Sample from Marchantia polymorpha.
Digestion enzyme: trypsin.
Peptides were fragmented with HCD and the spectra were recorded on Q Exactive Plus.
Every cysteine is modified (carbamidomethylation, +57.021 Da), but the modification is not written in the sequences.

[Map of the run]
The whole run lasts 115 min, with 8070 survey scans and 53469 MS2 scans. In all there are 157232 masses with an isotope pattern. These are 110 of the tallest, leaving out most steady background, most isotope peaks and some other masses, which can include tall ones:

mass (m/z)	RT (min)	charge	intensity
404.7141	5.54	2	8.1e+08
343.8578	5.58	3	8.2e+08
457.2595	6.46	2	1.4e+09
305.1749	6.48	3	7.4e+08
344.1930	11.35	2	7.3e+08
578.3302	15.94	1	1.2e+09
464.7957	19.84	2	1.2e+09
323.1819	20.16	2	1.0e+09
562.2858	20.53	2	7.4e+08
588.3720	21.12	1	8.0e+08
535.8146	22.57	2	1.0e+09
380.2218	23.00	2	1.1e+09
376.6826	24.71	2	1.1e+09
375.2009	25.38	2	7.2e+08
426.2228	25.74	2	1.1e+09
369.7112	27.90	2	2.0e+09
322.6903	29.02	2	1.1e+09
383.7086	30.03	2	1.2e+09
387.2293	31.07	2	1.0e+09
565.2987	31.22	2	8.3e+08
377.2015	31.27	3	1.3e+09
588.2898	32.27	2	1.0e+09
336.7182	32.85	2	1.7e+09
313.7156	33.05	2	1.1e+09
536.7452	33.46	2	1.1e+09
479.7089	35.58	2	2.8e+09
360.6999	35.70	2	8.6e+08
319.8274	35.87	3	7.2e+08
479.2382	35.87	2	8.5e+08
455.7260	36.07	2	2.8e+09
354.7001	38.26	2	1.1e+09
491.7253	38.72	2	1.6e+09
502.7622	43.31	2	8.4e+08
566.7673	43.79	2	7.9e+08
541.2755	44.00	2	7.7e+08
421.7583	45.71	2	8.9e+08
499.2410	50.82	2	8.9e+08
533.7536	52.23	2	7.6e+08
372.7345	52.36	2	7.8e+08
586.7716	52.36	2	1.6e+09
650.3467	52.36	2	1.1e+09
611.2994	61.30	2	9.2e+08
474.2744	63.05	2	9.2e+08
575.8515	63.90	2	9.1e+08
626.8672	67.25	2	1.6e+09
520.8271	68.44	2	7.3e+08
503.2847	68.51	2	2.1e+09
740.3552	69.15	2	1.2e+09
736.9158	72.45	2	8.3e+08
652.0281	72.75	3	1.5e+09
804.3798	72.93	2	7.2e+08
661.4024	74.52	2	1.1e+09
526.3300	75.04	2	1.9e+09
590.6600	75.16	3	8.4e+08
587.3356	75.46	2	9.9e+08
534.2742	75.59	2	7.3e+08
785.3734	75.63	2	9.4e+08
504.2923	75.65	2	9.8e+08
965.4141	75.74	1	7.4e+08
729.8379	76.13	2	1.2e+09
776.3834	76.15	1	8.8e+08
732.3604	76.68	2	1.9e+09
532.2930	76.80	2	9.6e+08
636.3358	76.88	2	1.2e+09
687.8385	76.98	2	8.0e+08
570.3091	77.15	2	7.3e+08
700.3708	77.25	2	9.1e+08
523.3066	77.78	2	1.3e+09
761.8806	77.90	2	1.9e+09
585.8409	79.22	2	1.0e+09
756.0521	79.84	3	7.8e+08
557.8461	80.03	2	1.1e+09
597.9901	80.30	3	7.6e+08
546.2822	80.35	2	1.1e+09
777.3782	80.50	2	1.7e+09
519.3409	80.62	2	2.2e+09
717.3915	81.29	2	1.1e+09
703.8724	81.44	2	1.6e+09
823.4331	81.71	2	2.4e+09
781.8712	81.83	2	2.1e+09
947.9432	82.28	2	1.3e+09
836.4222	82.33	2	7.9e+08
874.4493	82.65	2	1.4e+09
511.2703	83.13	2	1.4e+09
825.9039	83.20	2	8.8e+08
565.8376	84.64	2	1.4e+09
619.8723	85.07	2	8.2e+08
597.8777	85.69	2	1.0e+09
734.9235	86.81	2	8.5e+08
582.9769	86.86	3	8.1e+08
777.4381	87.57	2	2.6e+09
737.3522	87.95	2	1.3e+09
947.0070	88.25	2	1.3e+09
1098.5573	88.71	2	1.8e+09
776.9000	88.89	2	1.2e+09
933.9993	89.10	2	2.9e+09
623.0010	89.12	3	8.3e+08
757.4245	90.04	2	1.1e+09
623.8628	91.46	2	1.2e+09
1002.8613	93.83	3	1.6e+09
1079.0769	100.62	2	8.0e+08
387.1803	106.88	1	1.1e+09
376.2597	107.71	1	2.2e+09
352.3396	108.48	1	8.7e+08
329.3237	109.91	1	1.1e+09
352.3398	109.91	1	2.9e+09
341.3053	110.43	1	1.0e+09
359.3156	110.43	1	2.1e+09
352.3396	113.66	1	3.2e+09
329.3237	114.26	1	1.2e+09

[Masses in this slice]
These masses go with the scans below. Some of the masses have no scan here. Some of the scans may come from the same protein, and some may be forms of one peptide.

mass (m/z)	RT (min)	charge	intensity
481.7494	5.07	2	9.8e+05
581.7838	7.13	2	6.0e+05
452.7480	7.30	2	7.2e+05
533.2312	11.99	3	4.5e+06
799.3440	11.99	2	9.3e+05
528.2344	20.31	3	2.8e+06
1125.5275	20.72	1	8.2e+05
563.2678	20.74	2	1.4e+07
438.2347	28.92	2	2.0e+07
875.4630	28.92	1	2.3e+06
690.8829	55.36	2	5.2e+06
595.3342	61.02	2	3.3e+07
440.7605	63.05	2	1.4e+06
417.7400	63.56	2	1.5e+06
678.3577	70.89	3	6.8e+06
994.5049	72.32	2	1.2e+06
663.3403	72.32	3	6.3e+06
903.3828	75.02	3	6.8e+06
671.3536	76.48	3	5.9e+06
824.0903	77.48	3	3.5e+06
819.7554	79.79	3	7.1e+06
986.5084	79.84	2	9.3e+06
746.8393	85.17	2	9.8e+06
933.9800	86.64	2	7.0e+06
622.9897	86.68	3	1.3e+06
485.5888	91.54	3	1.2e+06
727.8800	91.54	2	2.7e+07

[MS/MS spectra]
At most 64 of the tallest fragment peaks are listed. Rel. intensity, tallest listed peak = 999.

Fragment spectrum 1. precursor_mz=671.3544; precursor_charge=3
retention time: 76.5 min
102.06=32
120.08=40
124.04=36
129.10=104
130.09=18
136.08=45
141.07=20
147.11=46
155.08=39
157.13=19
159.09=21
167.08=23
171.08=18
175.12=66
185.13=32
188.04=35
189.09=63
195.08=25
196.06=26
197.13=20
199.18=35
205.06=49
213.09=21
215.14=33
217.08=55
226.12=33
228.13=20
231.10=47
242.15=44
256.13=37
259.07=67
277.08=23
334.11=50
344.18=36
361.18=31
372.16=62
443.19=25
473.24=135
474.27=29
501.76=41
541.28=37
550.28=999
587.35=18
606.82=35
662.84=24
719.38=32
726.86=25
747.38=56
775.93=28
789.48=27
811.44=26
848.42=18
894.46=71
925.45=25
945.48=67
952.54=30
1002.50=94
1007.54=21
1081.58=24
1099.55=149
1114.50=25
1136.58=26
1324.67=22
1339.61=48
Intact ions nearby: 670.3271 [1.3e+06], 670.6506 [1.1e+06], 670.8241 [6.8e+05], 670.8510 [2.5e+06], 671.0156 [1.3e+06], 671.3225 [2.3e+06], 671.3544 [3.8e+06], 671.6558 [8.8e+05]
ID: EM[+15.9949]LALINEEYTSNIVKK via the M+1 peak 99%
Annotated peaks:
* 129.10 = y1-H2O
* 259.07 = b2-H2O
* 372.16 = b3-H2O
* 147.11 = y1
* 136.08 = immonium Y
* 719.38 = y12^2
* 102.06 = a1
* 952.54 = y8
* 775.93 = y13^2
* 789.48 = y7
* 811.44 = y14^2
* 443.19 = b4-H2O
* 662.84 = y11^2
* 1081.58 = y9
* 277.08 = b2
* 1324.67 = y11
* 213.09 = b2-CH4SO
* 130.09 = y1-NH3

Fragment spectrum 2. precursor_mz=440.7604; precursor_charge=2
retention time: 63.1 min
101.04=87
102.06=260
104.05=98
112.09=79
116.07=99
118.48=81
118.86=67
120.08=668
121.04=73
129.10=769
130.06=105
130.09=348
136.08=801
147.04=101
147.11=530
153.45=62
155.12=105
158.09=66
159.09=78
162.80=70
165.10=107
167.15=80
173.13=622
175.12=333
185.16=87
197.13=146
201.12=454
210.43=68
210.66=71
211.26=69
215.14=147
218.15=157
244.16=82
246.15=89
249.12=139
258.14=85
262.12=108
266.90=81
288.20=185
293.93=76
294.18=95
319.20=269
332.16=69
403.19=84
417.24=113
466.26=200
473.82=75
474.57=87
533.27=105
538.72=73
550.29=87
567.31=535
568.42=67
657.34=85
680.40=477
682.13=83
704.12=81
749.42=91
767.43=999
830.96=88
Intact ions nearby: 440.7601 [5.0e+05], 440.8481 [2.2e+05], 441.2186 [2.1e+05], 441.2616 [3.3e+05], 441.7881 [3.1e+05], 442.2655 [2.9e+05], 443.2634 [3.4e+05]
ID: LSITFTAK 99%
Annotated peaks:
* 767.43 = y7
* 129.10 = y1-H2O
* 120.08 = immonium F
* 173.13 = a2
* 567.31 = y5
* 147.11 = y1
* 680.40 = y6
* 201.12 = b2
* 130.09 = y1-NH3
* 319.20 = y3
* 466.26 = y4
* 218.15 = y2
* 215.14 = internal IT
* 197.13 = internal IT-H2O
* 249.12 = internal TF
* 749.42 = y7-H2O
* 550.29 = y5-NH3

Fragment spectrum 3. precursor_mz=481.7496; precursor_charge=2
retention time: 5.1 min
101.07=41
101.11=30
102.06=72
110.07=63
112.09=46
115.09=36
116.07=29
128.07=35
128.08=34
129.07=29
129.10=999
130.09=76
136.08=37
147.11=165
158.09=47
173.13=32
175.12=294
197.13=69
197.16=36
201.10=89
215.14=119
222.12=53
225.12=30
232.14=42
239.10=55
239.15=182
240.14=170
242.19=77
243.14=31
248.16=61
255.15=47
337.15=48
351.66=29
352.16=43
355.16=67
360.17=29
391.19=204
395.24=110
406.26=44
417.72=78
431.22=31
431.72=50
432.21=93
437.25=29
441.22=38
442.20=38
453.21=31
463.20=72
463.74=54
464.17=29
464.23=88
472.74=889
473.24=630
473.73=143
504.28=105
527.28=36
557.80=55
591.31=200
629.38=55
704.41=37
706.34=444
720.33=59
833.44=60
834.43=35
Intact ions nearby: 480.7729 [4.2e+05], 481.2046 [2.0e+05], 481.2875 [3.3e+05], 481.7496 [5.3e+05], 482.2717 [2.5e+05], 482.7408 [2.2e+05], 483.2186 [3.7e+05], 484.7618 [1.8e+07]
ID: QKDSISER 99%
Annotated peaks:
* 472.74 = prec-H2O^2
* 473.24 = prec-NH3^2
* 706.34 = y6
* 175.12 = y1
* 391.19 = y3
* 591.31 = y5
* 239.15 = b2-H2O
* 240.14 = b2-NH3
* 504.28 = y4
* 417.72 = y7^2
* 102.06 = immonium E
* 355.16 = b3-NH3
* 158.09 = y1-NH3
* 112.09 = immonium R-NH3
* 101.07 = a1
* 442.20 = b4-NH3
* 834.43 = y7
* 101.11 = immonium K

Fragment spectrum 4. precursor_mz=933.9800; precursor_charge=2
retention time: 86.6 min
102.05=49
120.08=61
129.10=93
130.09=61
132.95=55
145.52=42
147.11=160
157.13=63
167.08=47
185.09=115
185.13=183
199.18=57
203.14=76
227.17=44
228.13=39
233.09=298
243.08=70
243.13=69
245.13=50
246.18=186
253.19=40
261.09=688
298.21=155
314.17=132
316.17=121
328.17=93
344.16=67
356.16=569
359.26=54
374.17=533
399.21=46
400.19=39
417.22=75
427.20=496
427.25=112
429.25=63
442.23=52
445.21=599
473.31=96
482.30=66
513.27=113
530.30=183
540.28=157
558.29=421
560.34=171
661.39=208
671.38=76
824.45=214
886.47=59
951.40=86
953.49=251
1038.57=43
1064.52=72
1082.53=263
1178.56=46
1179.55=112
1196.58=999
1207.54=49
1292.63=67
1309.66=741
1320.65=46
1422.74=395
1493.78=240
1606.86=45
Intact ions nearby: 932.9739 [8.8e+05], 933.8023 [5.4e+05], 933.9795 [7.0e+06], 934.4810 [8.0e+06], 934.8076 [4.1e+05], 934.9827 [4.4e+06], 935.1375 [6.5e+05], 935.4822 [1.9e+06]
ID: EMLALINEEYTSNIVK 99%
Annotated peaks:
* 1196.58 = y10
* 1309.66 = y11
* 261.09 = b2
* 445.21 = b4
* 356.16 = b3-H2O
* 374.17 = b3
* 427.20 = b4-H2O
* 558.29 = b5
* 1422.74 = y12
* 233.09 = a2
* 1082.53 = y9
* 953.49 = y8
* 1493.78 = y13
* 824.45 = y7
* 661.39 = y6
* 246.18 = y2
* 530.30 = a5
* 185.13 = internal LA
* 560.34 = y5
* 147.11 = y1
* 540.28 = b5-H2O
* 298.21 = internal LAL
* 316.17 = internal MLA
* 1179.55 = y10-NH3
* 473.31 = y4
* 129.10 = y1-H2O
* 671.38 = b6
* 417.22 = a4
* 1064.52 = y9-H2O
* 243.08 = b2-H2O
* 1292.63 = y11-NH3
* 429.25 = internal MLAL
* 157.13 = internal LA-CO
* 130.09 = y1-NH3
* 199.18 = internal LI-CO
* 359.26 = y3
* 245.13 = internal ML
* 102.05 = a1
* 1178.56 = y10-H2O
* 1606.86 = y14
* 227.17 = internal LI
* 228.13 = internal IN

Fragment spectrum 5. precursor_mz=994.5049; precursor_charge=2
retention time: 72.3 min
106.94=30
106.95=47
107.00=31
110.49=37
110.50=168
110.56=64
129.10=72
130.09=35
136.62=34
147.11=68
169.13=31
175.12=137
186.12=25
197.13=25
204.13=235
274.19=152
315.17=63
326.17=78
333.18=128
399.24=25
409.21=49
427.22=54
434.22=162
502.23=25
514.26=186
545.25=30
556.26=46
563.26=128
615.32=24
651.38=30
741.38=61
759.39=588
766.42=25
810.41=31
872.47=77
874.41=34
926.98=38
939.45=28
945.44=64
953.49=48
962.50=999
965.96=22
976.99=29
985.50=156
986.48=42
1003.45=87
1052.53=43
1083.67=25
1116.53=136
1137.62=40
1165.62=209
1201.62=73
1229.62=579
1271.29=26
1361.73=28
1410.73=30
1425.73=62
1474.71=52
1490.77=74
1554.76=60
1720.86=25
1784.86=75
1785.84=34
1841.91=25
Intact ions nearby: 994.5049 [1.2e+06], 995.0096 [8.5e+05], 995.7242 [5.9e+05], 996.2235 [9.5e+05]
ID: RLEDM[+15.9949]NVELLPVETEGK 99%
Annotated peaks:
* 962.50 = prec-CH4SO^2
* 759.39 = y7
* 1229.62 = b10
* 204.13 = y2
* 1165.62 = b10-CH4SO
* 514.26 = b4
* 434.22 = y4
* 985.50 = prec-H2O^2
* 1116.53 = b9
* 333.18 = y3
* 563.26 = y5
* 1003.45 = b8
* 326.17 = internal PVE
* 872.47 = y8
* 1784.86 = b15
* 1201.62 = a10
* 129.10 = y1-H2O
* 147.11 = y1
* 315.17 = y3-H2O
* 1425.73 = b12
* 741.38 = y7-H2O
* 1554.76 = b13
* 427.22 = internal PVET
* 556.26 = internal PVETE
* 1052.53 = b9-CH4SO
* 130.09 = y1-NH3
* 874.41 = b7
* 169.13 = internal PV-CO
* 545.25 = y5-H2O
* 939.45 = b8-CH4SO
* 197.13 = internal PV
* 399.24 = b3
* 1720.86 = b15-CH4SO
* 502.23 = b8^2
* 1841.91 = b16
* 186.12 = y2-H2O
* 615.32 = b10^2

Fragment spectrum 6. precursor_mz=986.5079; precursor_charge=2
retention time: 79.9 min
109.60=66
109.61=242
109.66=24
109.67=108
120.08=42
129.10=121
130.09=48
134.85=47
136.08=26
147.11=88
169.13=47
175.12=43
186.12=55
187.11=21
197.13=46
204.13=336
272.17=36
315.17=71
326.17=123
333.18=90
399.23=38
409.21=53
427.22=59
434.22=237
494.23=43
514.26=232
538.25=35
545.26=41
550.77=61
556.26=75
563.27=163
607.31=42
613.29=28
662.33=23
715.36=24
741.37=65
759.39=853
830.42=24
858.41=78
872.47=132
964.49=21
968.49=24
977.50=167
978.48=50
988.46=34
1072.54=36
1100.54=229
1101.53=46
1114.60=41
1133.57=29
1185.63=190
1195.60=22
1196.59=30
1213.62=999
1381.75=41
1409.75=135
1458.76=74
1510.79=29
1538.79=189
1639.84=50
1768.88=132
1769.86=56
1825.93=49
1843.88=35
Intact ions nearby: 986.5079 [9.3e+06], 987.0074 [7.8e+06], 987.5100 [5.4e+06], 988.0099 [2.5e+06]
Against scan 5, this peptide measures about 15.99 Da lighter. Shared peaks include scan 5's b4, y1, y2, y3, y4, y5, y7 and y8. Moved by the same mass, divided by the ion's charge: that scan's b7 to 858.41, b8^2 to 494.23, b9 to 1100.54, b10 to 1213.62, b10^2 to 607.31.
ID: RLEDMNVELLPVETEGK 99%
Annotated peaks:
* 1213.62 = b10
* 759.39 = y7
* 204.13 = y2
* 434.22 = y4
* 514.26 = b4
* 1100.54 = b9
* 1185.63 = a10
* 1538.79 = b13
* 977.50 = prec-H2O^2
* 563.27 = y5
* 1409.75 = b12
* 1768.88 = b15
* 872.47 = y8
* 326.17 = internal PVE
* 129.10 = y1-H2O
* 333.18 = y3
* 147.11 = y1
* 858.41 = b7
* 556.26 = internal PVETE
* 1458.76 = y13
* 315.17 = y3-H2O
* 741.37 = y7-H2O
* 550.77 = b9^2
* 427.22 = internal PVET
* 186.12 = y2-H2O
* 1639.84 = b14
* 130.09 = y1-NH3
* 169.13 = internal PV-CO
* 197.13 = internal PV
* 494.23 = b8^2
* 607.31 = b10^2
* 1114.60 = y10
* 545.26 = y5-H2O
* 1381.75 = a12
* 399.23 = b3
* 1072.54 = a9
* 1196.59 = b10-NH3
* 1510.79 = a13
* 613.29 = internal PVETEG
* 830.42 = a7
* 662.33 = y6
* 1195.60 = b10-H2O
* 187.11 = y2-NH3

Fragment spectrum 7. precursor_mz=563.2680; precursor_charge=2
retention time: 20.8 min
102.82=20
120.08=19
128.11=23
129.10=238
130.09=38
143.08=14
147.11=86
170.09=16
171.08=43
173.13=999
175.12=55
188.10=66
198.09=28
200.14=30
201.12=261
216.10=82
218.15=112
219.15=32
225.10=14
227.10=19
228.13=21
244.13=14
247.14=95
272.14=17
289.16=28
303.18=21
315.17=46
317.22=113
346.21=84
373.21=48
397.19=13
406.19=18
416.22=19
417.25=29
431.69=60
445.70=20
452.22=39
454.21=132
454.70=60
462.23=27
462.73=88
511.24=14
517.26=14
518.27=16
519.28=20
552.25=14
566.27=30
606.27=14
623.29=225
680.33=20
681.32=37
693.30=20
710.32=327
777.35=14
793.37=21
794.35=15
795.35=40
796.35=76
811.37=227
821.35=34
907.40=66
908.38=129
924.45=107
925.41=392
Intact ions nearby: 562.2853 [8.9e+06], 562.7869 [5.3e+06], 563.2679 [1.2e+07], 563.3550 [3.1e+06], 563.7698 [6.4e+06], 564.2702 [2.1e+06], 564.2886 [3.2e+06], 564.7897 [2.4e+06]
ID: SLNTSGNYNR 99%
Annotated peaks:
* 173.13 = a2
* 925.41 = y8
* 710.32 = y6
* 201.12 = b2
* 811.37 = y7
* 623.29 = y5
* 454.21 = y8-H2O^2
* 908.38 = y8-NH3
* 216.10 = internal NT
* 907.40 = y8-H2O
* 188.10 = internal NT-CO
* 454.70 = y8-NH3^2
* 175.12 = y1
* 315.17 = b3
* 452.22 = y3
* 200.14 = internal LN-CO
* 566.27 = y4
* 198.09 = internal NT-H2O
* 289.16 = y2
* 228.13 = internal LN
* 793.37 = y7-H2O
* 693.30 = y6-NH3
* 416.22 = b4
* 406.19 = y7^2
* 272.14 = y2-NH3
* 606.27 = y5-NH3
* 511.24 = y9-NH3^2
* 397.19 = y7-H2O^2

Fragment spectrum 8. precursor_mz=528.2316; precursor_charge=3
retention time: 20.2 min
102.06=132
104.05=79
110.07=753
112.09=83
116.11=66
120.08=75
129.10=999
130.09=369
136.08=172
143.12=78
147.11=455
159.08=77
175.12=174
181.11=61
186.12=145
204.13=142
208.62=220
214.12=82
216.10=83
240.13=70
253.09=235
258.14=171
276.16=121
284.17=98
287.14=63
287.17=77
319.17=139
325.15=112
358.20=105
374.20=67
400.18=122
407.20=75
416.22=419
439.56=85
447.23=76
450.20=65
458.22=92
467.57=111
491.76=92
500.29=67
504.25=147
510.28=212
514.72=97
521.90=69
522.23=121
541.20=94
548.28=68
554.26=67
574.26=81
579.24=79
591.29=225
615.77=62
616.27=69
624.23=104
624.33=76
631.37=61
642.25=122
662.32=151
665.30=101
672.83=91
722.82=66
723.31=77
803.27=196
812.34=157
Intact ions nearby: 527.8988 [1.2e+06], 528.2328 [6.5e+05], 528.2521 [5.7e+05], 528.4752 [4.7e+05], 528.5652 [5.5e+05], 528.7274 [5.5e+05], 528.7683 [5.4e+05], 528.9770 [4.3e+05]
ID: HDGSSGTKEEFMEK via the M+1 peak 90%
Annotated peaks:
* 129.10 = y1-H2O
* 110.07 = immonium H
* 147.11 = y1
* 130.09 = y1-NH3
* 253.09 = b2
* 258.14 = y2-H2O
* 812.34 = y6
* 102.06 = immonium E
* 642.25 = b7
* 276.16 = y2
* 522.23 = prec-H2O^3 isotope
* 624.23 = b7-H2O
* 665.30 = y12^2
* 514.72 = b10^2
* 541.20 = b6
* 104.05 = immonium M
* 579.24 = b11-H2O^2
* 287.17 = internal GTK
* 723.31 = y13^2 isotope
* 120.08 = immonium F
* 407.20 = y3
* 521.90 = prec-H2O^3
* 554.26 = y4
* 374.20 = internal SGTK
* 722.82 = y13^2
* 450.20 = b9^2

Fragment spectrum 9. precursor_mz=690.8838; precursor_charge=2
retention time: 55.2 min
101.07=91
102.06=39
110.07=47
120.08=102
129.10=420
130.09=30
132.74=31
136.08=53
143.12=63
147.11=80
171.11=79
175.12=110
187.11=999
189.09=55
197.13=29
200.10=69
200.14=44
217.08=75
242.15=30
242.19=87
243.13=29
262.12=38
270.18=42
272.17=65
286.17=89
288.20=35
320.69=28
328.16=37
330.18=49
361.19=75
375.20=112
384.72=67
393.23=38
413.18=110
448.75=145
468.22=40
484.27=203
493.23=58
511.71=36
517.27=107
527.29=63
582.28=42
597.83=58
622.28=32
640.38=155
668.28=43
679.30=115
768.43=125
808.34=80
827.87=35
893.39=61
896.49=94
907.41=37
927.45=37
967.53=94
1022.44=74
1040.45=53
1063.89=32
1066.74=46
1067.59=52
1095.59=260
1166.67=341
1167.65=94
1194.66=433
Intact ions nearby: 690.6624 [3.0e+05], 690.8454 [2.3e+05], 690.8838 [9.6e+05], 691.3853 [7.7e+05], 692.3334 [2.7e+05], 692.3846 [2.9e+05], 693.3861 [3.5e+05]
ID: REQILQQAQVPA 99%
Annotated peaks:
* 187.11 = y2
* 1194.66 = b10
* 1166.67 = a10
* 1095.59 = b9
* 484.27 = b8^2
* 640.38 = b5
* 448.75 = b7^2
* 768.43 = b6
* 896.49 = b7
* 967.53 = b8
* 101.07 = immonium Q
* 286.17 = y3
* 200.10 = internal QA
* 384.72 = b6^2
* 527.29 = b4
* 597.83 = b10^2
* 1067.59 = a9
* 102.06 = immonium E
* 328.16 = internal QQA
* 242.15 = internal QI
* 197.13 = internal VP
Likely also present: SEAKDEIFKDVEGEGSSSR/3 at m/z 690.66, with y1 175.12, b2 217.08, y5 493.23, y6 622.28, y7 679.30, y8 808.34, y9 907.41, y10 1022.44

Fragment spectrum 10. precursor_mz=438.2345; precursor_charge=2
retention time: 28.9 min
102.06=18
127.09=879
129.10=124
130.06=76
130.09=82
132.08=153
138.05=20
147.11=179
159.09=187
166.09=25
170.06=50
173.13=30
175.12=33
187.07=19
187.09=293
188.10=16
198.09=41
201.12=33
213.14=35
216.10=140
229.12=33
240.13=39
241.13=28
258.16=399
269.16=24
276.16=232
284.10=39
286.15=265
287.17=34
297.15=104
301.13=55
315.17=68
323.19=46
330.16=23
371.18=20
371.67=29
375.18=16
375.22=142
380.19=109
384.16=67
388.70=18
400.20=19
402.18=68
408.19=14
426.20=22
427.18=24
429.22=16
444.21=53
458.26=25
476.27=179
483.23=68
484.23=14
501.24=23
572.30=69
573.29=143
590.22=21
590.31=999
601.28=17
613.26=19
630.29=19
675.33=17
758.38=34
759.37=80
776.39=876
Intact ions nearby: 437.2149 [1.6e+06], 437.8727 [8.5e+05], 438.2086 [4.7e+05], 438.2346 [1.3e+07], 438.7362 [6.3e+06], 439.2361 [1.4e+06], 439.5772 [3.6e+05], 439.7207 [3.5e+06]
ID: VWNTVEK 99%
Annotated peaks:
* 590.31 = y5
* 776.39 = y6
* 258.16 = a2
* 286.15 = b2
* 276.16 = y2
* 159.09 = immonium W
* 476.27 = y4
* 147.11 = y1
* 573.29 = y5-NH3
* 375.22 = y3
* 216.10 = internal NT
* 129.10 = y1-H2O
* 380.19 = y6-NH3^2
* 297.15 = internal NTV-H2O
* 130.09 = y1-NH3
* 759.37 = y6-NH3
* 572.30 = y5-H2O
* 402.18 = internal WNT
* 315.17 = internal NTV
* 483.23 = b4-H2O
* 384.16 = internal WNT-H2O
* 301.13 = internal WN
* 444.21 = internal NTVE
* 198.09 = internal NT-H2O
* 758.38 = y6-H2O
* 229.12 = internal VE
* 201.12 = internal TV
* 173.13 = internal TV-CO
* 458.26 = y4-H2O
* 330.16 = internal TVE
* 400.20 = b3
* 102.06 = immonium E
* 388.70 = y6^2
* 188.10 = internal NT-CO

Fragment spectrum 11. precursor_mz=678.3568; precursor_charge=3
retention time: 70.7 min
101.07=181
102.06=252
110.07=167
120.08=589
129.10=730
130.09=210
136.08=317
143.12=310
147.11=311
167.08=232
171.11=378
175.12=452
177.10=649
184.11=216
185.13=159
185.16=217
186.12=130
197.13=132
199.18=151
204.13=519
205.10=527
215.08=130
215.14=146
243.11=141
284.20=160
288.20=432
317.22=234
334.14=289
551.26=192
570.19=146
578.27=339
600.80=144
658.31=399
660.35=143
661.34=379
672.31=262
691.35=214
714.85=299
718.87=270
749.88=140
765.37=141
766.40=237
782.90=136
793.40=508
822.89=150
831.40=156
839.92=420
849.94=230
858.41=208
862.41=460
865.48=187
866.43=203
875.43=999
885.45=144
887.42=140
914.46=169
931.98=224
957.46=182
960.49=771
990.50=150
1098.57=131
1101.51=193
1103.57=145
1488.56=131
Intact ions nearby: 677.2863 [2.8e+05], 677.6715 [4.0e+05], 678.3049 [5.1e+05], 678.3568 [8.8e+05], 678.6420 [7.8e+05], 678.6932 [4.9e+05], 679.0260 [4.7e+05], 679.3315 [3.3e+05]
ID: LGIANQTTMLKGETEEIGK 99%
Annotated peaks:
* 875.43 = y16^2
* 960.49 = y18^2
* 129.10 = y1-H2O
* 204.13 = y2
* 862.41 = y8
* 839.92 = y15^2
* 171.11 = b2
* 147.11 = y1
* 143.12 = a2
* 334.14 = internal TTM
* 718.87 = y13^2
* 102.06 = immonium E
* 317.22 = y3
* 931.98 = y17^2
* 130.09 = y1-NH3
* 866.43 = y16-H2O^2
* 101.07 = immonium Q
* 284.20 = b3
* 831.40 = y15-NH3^2
* 990.50 = y9
* 782.90 = y14^2
* 186.12 = y2-H2O

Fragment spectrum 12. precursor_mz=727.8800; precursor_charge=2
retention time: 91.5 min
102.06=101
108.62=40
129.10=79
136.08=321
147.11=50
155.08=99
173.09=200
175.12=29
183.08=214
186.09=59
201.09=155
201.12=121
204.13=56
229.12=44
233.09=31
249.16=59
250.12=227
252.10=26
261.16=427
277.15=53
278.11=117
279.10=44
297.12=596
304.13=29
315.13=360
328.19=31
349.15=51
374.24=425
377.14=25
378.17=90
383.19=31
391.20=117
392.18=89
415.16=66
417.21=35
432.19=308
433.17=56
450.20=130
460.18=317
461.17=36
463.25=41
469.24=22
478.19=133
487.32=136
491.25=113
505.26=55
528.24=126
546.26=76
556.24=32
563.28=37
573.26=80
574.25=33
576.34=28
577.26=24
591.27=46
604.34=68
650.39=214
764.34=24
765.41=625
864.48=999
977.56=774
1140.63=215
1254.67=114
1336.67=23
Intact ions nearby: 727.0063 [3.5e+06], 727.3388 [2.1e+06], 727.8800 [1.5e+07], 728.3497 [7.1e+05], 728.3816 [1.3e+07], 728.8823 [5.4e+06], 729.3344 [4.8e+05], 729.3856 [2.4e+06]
ID: EANYLVDYILGGK 99%
Annotated peaks:
* 864.48 = y8
* 977.56 = y9
* 765.41 = y7
* 297.12 = b3-H2O
* 261.16 = y3
* 374.24 = y4
* 315.13 = b3
* 136.08 = immonium Y
* 460.18 = b4-H2O
* 250.12 = internal NY-CO
* 1140.63 = y10
* 650.39 = y6
* 183.08 = b2-H2O
* 173.09 = a2
* 201.09 = b2
* 487.32 = y5
* 478.19 = b4
* 450.20 = a4
* 391.20 = internal NYL
* 278.11 = internal NY
* 1254.67 = y11
* 491.25 = internal YLVD
* 102.06 = a1
* 378.17 = internal VDY
* 392.18 = internal DYI
* 573.26 = b5-H2O
* 129.10 = y1-H2O
* 186.09 = internal AN
* 249.16 = internal YL-CO
* 204.13 = y2
* 505.26 = internal DYIL
* 277.15 = internal YL
* 349.15 = internal ANY
* 147.11 = y1
* 591.27 = b5
* 279.10 = internal DY
* 563.28 = a5
* 461.17 = b4-NH3
* 574.25 = b5-NH3
* 328.19 = internal LVD

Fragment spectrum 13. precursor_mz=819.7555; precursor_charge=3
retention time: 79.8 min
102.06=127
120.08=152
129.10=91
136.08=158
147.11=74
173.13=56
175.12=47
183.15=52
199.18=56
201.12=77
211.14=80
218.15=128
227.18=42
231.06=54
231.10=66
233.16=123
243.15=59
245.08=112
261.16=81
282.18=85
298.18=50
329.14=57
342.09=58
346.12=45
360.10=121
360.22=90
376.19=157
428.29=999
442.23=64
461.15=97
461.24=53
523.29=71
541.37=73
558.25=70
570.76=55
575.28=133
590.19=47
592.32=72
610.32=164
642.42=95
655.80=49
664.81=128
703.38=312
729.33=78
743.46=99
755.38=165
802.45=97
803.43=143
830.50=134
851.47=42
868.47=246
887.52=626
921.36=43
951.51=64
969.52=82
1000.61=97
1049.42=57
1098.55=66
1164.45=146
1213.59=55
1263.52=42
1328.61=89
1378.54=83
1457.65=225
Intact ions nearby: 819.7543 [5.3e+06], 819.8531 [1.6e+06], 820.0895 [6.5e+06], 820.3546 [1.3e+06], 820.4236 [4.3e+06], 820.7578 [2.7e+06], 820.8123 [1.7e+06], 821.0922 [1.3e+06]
ID: ILNHNYLTEDDEIGSTTIPLAK 99%
Annotated peaks:
* 428.29 = y4
* 887.52 = y9
* 868.47 = b7
* 1457.65 = b12
* 755.38 = b6
* 136.08 = immonium Y
* 830.50 = y8
* 218.15 = y2
* 664.81 = b11^2
* 102.06 = immonium E
* 360.10 = internal EDD
* 245.08 = internal ED
* 743.46 = y7
* 1000.61 = y10
* 461.15 = internal TEDD
* 642.42 = y6
* 129.10 = y1-H2O
* 1328.61 = b11
* 282.18 = internal PLA
* 969.52 = b8
* 211.14 = internal IP
* 729.33 = b12^2
* 201.12 = y2-NH3
* 147.11 = y1
* 541.37 = y5
* 592.32 = b5
* 1098.55 = b9
* 231.10 = internal TE
* 951.51 = b8-H2O
* 342.09 = internal EDD-H2O
* 199.18 = a2
* 1213.59 = b10
* 231.06 = internal DD
* 183.15 = internal IP-CO
* 655.80 = b11-H2O^2
* 346.12 = internal TED
* 227.18 = b2

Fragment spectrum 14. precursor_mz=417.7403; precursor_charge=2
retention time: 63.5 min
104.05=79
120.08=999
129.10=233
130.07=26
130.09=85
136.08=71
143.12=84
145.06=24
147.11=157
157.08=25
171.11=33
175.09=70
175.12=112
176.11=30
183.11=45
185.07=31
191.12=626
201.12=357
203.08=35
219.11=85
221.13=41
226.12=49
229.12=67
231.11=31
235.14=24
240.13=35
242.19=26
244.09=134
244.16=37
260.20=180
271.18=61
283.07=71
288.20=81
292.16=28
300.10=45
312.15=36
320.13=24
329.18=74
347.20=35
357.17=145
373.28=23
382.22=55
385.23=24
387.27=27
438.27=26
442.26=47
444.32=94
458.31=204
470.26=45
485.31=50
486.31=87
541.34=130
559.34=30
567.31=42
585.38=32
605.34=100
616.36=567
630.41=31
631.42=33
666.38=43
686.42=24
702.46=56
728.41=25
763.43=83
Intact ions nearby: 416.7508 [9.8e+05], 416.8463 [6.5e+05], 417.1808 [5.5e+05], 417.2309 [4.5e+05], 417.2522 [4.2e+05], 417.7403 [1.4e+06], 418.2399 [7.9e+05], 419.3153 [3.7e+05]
ID: AFGDALLK 99%
Annotated peaks:
* 120.08 = immonium F
* 191.12 = a2
* 616.36 = y6
* 129.10 = y1-H2O
* 260.20 = y2
* 147.11 = y1
* 357.17 = internal GDAL
* 244.09 = internal GDA
* 444.32 = y4
* 219.11 = b2
* 130.09 = y1-NH3
* 763.43 = y7
* 382.22 = y7^2
* 559.34 = y5
* 242.19 = y2-H2O
* 373.28 = y3

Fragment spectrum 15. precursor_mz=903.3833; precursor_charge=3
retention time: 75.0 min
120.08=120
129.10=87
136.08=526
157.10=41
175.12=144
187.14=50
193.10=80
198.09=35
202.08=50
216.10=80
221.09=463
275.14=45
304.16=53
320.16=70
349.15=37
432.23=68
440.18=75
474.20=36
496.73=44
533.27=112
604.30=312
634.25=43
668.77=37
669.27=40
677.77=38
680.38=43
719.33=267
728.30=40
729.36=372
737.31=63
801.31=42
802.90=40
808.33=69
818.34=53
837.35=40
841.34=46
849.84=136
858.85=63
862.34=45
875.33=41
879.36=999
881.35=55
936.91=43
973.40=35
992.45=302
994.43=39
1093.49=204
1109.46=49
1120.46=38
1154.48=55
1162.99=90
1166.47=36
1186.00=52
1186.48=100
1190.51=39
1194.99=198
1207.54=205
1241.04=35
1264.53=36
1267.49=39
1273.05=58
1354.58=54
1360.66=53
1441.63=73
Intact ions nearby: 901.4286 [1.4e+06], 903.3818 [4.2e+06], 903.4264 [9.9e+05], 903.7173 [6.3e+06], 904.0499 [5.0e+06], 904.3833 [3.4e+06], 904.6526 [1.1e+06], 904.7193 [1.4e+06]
ID: YGVGNTEDHFM[+15.9949]SFNTICDATQER 99%
Annotated peaks:
* 879.36 = y7
* 136.08 = immonium Y
* 221.09 = b2
* 604.30 = y5
* 992.45 = y8
* 719.33 = y6
* 1207.54 = y10
* 1093.49 = y9
* 1194.99 = y20^2
* 175.12 = y1
* 849.84 = b15-H2O^2
* 120.08 = immonium F
* 533.27 = y4
* 1186.48 = y20-NH3^2
* 1162.99 = y20-CH4SO^2
* 129.10 = internal GV-CO
* 216.10 = internal NT
* 193.10 = a2
* 440.18 = y7^2
* 1441.63 = y12
* 320.16 = b3
* 808.33 = b14^2
* 858.85 = b15^2
* 1273.05 = y22^2
* 1354.58 = prec^2
* 304.16 = y2
* 1186.00 = y20-H2O^2
* 1109.46 = y18^2
* 862.34 = y7-NH3
* 496.73 = y8^2
* 936.91 = y15^2
* 634.25 = b11^2
* 157.10 = internal GV
* 669.27 = b12-H2O^2 isotope
* 1267.49 = b11
* 1190.51 = y10-NH3
* 1120.46 = b10
* 677.77 = b12^2
* 668.77 = b12-H2O^2
* 349.15 = internal SFN
* 474.20 = b5-NH3
* 1264.53 = y22-NH3^2
* 973.40 = b9
* 1241.04 = y22-CH4SO^2
* 198.09 = internal NT-H2O

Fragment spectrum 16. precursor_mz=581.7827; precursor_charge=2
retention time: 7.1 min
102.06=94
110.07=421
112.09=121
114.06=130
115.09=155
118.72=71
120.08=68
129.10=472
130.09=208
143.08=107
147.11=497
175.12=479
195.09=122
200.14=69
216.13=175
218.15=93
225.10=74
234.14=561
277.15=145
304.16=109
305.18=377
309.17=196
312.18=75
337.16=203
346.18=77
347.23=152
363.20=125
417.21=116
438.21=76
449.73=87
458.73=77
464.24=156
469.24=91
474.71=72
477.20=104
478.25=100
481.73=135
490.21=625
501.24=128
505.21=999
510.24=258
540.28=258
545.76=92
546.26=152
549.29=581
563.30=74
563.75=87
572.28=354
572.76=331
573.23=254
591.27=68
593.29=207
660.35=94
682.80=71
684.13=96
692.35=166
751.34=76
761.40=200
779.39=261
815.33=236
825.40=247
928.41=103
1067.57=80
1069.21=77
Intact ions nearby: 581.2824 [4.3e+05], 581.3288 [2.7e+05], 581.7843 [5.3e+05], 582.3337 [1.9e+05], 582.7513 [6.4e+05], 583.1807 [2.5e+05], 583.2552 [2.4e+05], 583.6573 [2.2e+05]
ID: unknown

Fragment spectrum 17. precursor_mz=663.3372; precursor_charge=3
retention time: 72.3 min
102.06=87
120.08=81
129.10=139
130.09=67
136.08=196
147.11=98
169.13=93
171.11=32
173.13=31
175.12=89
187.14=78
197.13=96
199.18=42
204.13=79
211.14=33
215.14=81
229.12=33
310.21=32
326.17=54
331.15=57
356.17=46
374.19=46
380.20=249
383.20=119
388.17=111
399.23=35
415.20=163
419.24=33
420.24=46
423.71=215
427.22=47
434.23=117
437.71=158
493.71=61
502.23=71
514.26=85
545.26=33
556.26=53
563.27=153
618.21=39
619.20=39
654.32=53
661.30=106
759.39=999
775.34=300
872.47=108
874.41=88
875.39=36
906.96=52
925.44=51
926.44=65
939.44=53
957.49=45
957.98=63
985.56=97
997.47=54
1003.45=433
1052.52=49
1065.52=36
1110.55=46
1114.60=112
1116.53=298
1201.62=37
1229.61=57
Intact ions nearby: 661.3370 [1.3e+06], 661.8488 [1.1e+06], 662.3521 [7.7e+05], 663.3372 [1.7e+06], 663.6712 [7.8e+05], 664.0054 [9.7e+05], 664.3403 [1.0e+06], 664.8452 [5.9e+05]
The same neutral mass as scan 5, at another charge and at about the same time. Recurring here: that scan's b9, b10, y1, y2, y4, y5, y7 and y8.
ID: RLEDM[+15.9949]NVELLPVETEGK 99%
Annotated peaks:
* 759.39 = y7
* 1003.45 = b8
* 775.34 = b6
* 1116.53 = b9
* 380.20 = y7^2
* 437.71 = b7^2
* 563.27 = y5
* 129.10 = y1-H2O
* 434.23 = y4
* 1114.60 = y10
* 388.17 = b6^2
* 872.47 = y8
* 661.30 = b5
* 147.11 = y1
* 985.56 = y9
* 197.13 = internal PV
* 169.13 = internal PV-CO
* 874.41 = b7
* 102.06 = immonium E
* 514.26 = b4
* 204.13 = y2
* 502.23 = b8^2
* 130.09 = y1-NH3
* 493.71 = b8-NH3^2
* 331.15 = b5^2
* 1229.61 = b10
* 326.17 = internal PVE
* 556.26 = internal PVETE
* 427.22 = internal PVET
* 1201.62 = a10
* 399.23 = b3
* 211.14 = internal LP
* 229.12 = internal VE
* 545.26 = y5-H2O
* 310.21 = internal LPV

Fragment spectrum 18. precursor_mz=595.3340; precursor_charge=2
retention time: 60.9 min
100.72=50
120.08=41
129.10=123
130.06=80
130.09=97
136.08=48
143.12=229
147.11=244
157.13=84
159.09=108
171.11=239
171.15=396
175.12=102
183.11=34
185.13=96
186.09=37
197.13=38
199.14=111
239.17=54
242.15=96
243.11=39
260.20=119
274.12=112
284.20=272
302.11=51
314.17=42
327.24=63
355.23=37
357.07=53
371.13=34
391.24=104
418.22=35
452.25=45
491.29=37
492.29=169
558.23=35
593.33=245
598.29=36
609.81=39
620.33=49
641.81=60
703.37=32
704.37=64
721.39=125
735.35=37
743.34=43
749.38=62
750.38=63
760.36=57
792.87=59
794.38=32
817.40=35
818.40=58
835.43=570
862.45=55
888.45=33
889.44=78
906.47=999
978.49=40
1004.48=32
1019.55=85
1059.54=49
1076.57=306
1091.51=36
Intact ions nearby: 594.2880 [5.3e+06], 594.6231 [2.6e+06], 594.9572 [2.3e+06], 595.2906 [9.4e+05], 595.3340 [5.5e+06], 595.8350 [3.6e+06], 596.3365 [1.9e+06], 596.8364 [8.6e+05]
Relative to scan 11, this peptide measures about 843.40 Da lighter. Recurring here: scan 11's b2, b3 and y1. Moved by the same mass, divided by the ion's charge: scan 11's y15^2 to 418.22 (y7^2 here).
ID: LGIANQTTMLK 99%
Annotated peaks:
* 906.47 = y8
* 835.43 = y7
* 1076.57 = y10
* 284.20 = b3
* 593.33 = y5
* 147.11 = y1
* 171.11 = b2
* 143.12 = a2
* 492.29 = y4
* 721.39 = y6
* 129.10 = y1-H2O
* 260.20 = y2
* 391.24 = y3
* 130.09 = y1-NH3
* 242.15 = internal GIA
* 185.13 = internal IA
* 1019.55 = y9
* 157.13 = internal IA-CO
* 889.44 = y8-NH3
* 704.37 = y6-NH3
* 327.24 = a4
* 818.40 = y7-NH3
* 1059.54 = y10-NH3
* 452.25 = b5-NH3
* 243.11 = internal NQ
* 186.09 = internal AN
* 355.23 = b4
* 418.22 = y7^2
* 888.45 = y8-H2O
* 703.37 = y6-H2O

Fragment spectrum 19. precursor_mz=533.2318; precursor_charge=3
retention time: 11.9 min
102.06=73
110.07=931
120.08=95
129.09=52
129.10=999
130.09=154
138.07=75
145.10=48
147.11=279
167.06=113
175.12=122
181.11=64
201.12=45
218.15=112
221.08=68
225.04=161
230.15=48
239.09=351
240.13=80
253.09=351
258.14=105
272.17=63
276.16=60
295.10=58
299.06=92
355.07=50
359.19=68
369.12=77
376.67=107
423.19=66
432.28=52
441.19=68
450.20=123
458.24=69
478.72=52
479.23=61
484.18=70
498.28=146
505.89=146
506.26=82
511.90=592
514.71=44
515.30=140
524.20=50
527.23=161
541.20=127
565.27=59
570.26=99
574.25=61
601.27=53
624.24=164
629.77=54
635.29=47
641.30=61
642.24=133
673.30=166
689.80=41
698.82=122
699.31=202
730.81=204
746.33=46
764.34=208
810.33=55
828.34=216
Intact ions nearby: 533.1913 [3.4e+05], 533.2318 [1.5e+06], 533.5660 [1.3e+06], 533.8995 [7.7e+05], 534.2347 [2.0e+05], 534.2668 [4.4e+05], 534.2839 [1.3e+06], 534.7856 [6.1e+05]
ID: HDGSSGTKEEFM[+15.9949]EK 99%
Annotated peaks:
* 129.10 = y1-H2O
* 110.07 = immonium H
* 511.90 = prec-CH4SO^3
* 253.09 = b2
* 147.11 = y1
* 828.34 = y6
* 764.34 = y6-CH4SO
* 730.81 = y13^2
* 699.31 = y5
* 673.30 = y12^2
* 624.24 = b7-H2O
* 527.23 = prec-H2O^3
* 130.09 = y1-NH3
* 642.24 = b7
* 541.20 = b6
* 450.20 = b9^2
* 698.82 = y13-CH4SO^2
* 376.67 = b8-H2O^2
* 258.14 = y2-H2O
* 570.26 = y4
* 120.08 = immonium F
* 506.26 = y4-CH4SO
* 102.06 = immonium E
* 484.18 = b5
* 359.19 = y3-CH4SO
* 441.19 = b9-H2O^2
* 423.19 = y3
* 641.30 = y12-CH4SO^2
* 479.23 = y7^2 isotope
* 276.16 = y2
* 810.33 = y6-H2O
* 601.27 = y10^2
* 478.72 = y7^2
* 230.15 = internal TK
* 514.71 = b10^2

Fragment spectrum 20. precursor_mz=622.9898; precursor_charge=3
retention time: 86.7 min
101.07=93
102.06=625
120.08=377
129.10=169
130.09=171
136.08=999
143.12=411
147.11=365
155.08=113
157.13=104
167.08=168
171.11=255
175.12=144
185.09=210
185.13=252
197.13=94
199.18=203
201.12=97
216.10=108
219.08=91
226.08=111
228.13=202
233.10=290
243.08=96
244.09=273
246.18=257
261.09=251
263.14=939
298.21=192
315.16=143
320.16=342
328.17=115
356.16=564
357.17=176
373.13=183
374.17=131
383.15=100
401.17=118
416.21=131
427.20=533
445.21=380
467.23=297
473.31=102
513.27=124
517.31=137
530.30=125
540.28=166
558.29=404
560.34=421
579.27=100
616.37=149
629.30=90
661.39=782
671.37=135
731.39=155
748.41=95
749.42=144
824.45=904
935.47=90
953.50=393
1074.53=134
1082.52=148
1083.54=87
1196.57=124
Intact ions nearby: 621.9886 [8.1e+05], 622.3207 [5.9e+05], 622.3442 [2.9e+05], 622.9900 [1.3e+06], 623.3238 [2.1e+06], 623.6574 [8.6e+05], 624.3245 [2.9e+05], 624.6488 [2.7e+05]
Same neutral mass as scan 4, at another charge and at about the same time. Recurring here: that scan's y1, y2, y4, y5, y6, y7, y8 and y10.
ID: EMLALINEEYTSNIVK 99%
Annotated peaks:
* 136.08 = immonium Y
* 824.45 = y7
* 661.39 = y6
* 102.06 = a1
* 356.16 = b3-H2O
* 427.20 = b4-H2O
* 560.34 = y5
* 558.29 = b5
* 953.50 = y8
* 445.21 = b4
* 147.11 = y1
* 233.10 = a2
* 244.09 = internal NE
* 246.18 = y2
* 185.13 = internal LA
* 261.09 = b2
* 228.13 = internal IN
* 298.21 = internal LAL
* 373.13 = internal NEE
* 130.09 = y1-NH3
* 129.10 = y1-H2O
* 540.28 = b5-H2O
* 315.16 = internal SNI
* 671.37 = b6
* 374.17 = b3
* 416.21 = internal TSNI
* 530.30 = a5
* 1196.57 = y10
* 226.08 = internal NE-H2O
* 216.10 = internal NE-CO
* 157.13 = internal LA-CO
* 473.31 = y4
* 243.08 = b2-H2O

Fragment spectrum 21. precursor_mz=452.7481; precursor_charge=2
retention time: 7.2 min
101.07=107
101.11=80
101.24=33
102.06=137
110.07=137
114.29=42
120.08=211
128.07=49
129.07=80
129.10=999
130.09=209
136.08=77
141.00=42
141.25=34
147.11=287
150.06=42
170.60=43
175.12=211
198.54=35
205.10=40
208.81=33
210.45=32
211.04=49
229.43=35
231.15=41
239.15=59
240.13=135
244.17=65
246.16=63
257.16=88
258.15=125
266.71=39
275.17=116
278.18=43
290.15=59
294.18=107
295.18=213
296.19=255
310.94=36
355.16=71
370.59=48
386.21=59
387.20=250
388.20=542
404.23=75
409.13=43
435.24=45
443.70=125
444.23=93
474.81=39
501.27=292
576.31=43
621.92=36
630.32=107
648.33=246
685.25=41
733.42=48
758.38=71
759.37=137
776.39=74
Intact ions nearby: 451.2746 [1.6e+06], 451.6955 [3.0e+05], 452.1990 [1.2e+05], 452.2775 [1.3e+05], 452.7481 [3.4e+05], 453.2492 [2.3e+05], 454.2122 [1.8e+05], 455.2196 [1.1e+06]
ID: KQFPEQK 99%
Annotated peaks:
* 129.10 = y1-H2O
* 501.27 = y4
* 147.11 = y1
* 387.20 = b3-NH3
* 648.33 = y5
* 120.08 = immonium F
* 130.09 = y1-NH3
* 102.06 = immonium E
* 759.37 = y6-NH3
* 240.13 = b2-NH3
* 258.15 = y2-NH3
* 275.17 = y2
* 630.32 = b5
* 101.07 = immonium Q
* 444.23 = prec-NH3^2
* 257.16 = b2
* 101.11 = a1
* 404.23 = b3
* 776.39 = y6
* 355.16 = internal PEQ
* 758.38 = b6
* 239.15 = b2-H2O
* 386.21 = y3-H2O

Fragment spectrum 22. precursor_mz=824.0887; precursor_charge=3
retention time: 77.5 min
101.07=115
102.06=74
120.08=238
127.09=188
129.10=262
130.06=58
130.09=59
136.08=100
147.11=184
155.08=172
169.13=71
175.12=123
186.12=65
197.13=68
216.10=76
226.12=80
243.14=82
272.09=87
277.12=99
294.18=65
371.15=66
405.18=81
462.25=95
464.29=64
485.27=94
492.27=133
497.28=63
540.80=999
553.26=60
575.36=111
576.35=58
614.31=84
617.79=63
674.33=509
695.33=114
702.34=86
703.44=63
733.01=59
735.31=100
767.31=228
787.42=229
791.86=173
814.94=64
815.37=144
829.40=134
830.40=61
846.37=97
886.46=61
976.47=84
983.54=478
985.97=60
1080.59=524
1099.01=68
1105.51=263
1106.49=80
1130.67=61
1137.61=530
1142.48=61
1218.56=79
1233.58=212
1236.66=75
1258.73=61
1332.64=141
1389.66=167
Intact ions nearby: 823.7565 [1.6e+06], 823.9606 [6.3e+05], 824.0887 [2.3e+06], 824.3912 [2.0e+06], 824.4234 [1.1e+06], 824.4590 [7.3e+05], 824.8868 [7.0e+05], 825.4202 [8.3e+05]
ID: NKLEESQFEQVGPPVLPDESVK via the M+1 peak 99%
Annotated peaks:
* 540.80 = y10^2
* 1137.61 = y11
* 1080.59 = y10
* 674.33 = y6
* 983.54 = y9
* 1105.51 = b9
* 129.10 = y1-H2O
* 120.08 = immonium F
* 787.42 = y7
* 1233.58 = b10
* 127.09 = internal GP-CO
* 147.11 = y1
* 155.08 = internal GP
* 1389.66 = b12
* 1332.64 = b11
* 829.40 = b7
* 492.27 = y9^2
* 101.07 = immonium Q
* 695.33 = b12^2
* 277.12 = internal FE
* 462.25 = y4
* 485.27 = b4
* 614.31 = b5
* 976.47 = b8
* 243.14 = b2
* 405.18 = internal QFE
* 226.12 = b2-NH3
* 216.10 = internal SQ
* 102.06 = immonium E
* 169.13 = internal PV-CO
* 197.13 = internal PV
* 294.18 = internal PPV
* 553.26 = b9^2
* 130.09 = y1-NH3

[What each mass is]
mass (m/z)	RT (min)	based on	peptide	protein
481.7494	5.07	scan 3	QKDSISER	PWWP domain-containing protein (A0A176VZ24)
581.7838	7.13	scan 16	unlabelled	-
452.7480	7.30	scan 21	KQFPEQK	4-hydroxy-3-methylbut-2-enyl diphosphate reductase (A0A176WHG2)
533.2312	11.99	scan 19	HDGSSGTKEEFM[+15.9949]EK	4-hydroxy-3-methylbut-2-enyl diphosphate reductase (A0A176WHG2)
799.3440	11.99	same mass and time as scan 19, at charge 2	HDGSSGTKEEFM[+15.9949]EK	4-hydroxy-3-methylbut-2-enyl diphosphate reductase (A0A176WHG2)
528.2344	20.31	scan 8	HDGSSGTKEEFMEK via the M+1 peak	4-hydroxy-3-methylbut-2-enyl diphosphate reductase (A0A176WHG2)
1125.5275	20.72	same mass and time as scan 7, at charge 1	SLNTSGNYNR	4-hydroxy-3-methylbut-2-enyl diphosphate reductase (A0A176WHG2)
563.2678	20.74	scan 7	SLNTSGNYNR	4-hydroxy-3-methylbut-2-enyl diphosphate reductase (A0A176WHG2)
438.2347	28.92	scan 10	VWNTVEK	4-hydroxy-3-methylbut-2-enyl diphosphate reductase (A0A176WHG2)
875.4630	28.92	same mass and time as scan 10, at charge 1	VWNTVEK	4-hydroxy-3-methylbut-2-enyl diphosphate reductase (A0A176WHG2)
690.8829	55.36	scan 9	REQILQQAQVPA	4-hydroxy-3-methylbut-2-enyl diphosphate reductase (A0A176WHG2)
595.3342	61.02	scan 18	LGIANQTTMLK	4-hydroxy-3-methylbut-2-enyl diphosphate reductase (A0A176WHG2)
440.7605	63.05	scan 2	LSITFTAK	C2 domain-containing protein (A0A176VSQ6)
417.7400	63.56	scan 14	AFGDALLK	PWWP domain-containing protein (A0A176VZ24)
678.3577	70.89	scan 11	LGIANQTTMLKGETEEIGK	4-hydroxy-3-methylbut-2-enyl diphosphate reductase (A0A176WHG2)
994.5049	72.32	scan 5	RLEDM[+15.9949]NVELLPVETEGK	4-hydroxy-3-methylbut-2-enyl diphosphate reductase (A0A176WHG2)
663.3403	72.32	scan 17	RLEDM[+15.9949]NVELLPVETEGK	4-hydroxy-3-methylbut-2-enyl diphosphate reductase (A0A176WHG2)
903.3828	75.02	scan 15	YGVGNTEDHFM[+15.9949]SFNTICDATQER	4-hydroxy-3-methylbut-2-enyl diphosphate reductase (A0A176WHG2)
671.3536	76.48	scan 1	EM[+15.9949]LALINEEYTSNIVKK via the M+1 peak	4-hydroxy-3-methylbut-2-enyl diphosphate reductase (A0A176WHG2)
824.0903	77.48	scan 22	NKLEESQFEQVGPPVLPDESVK via the M+1 peak	PWWP domain-containing protein (A0A176VZ24)
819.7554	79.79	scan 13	ILNHNYLTEDDEIGSTTIPLAK	C2 domain-containing protein (A0A176VSQ6)
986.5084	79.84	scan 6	RLEDMNVELLPVETEGK	4-hydroxy-3-methylbut-2-enyl diphosphate reductase (A0A176WHG2)
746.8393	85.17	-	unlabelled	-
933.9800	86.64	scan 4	EMLALINEEYTSNIVK	4-hydroxy-3-methylbut-2-enyl diphosphate reductase (A0A176WHG2)
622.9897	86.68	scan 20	EMLALINEEYTSNIVK	4-hydroxy-3-methylbut-2-enyl diphosphate reductase (A0A176WHG2)
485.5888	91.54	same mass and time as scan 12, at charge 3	EANYLVDYILGGK	4-hydroxy-3-methylbut-2-enyl diphosphate reductase (A0A176WHG2)
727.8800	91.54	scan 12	EANYLVDYILGGK	4-hydroxy-3-methylbut-2-enyl diphosphate reductase (A0A176WHG2)

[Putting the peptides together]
- Scans 1, 4, 5, 6, 7, 8, 9, 10, 11, 12, 15, 17, 18, 19, 20 and 21: 12 peptides of 4-hydroxy-3-methylbut-2-enyl diphosphate reductase (AXG93_4874s1370, A0A176WHG2). These scans cover residues 80-89, 97-113, 152-158, 174-190, 234-240, 277-303, 321-339, 349-371 and 474-485 of its 485 residues.
- Scans 2 and 13: 2 peptides of C2 domain-containing protein (AXG93_3986s1000, A0A176VSQ6). These scans cover residues 88-109 and 136-143 of its 533 residues.
- Scans 3, 14 and 22: 3 peptides of PWWP domain-containing protein (AXG93_3437s1170, A0A176VZ24). These scans cover residues 348-355, 467-488 and 1647-1654 of its 1811 residues.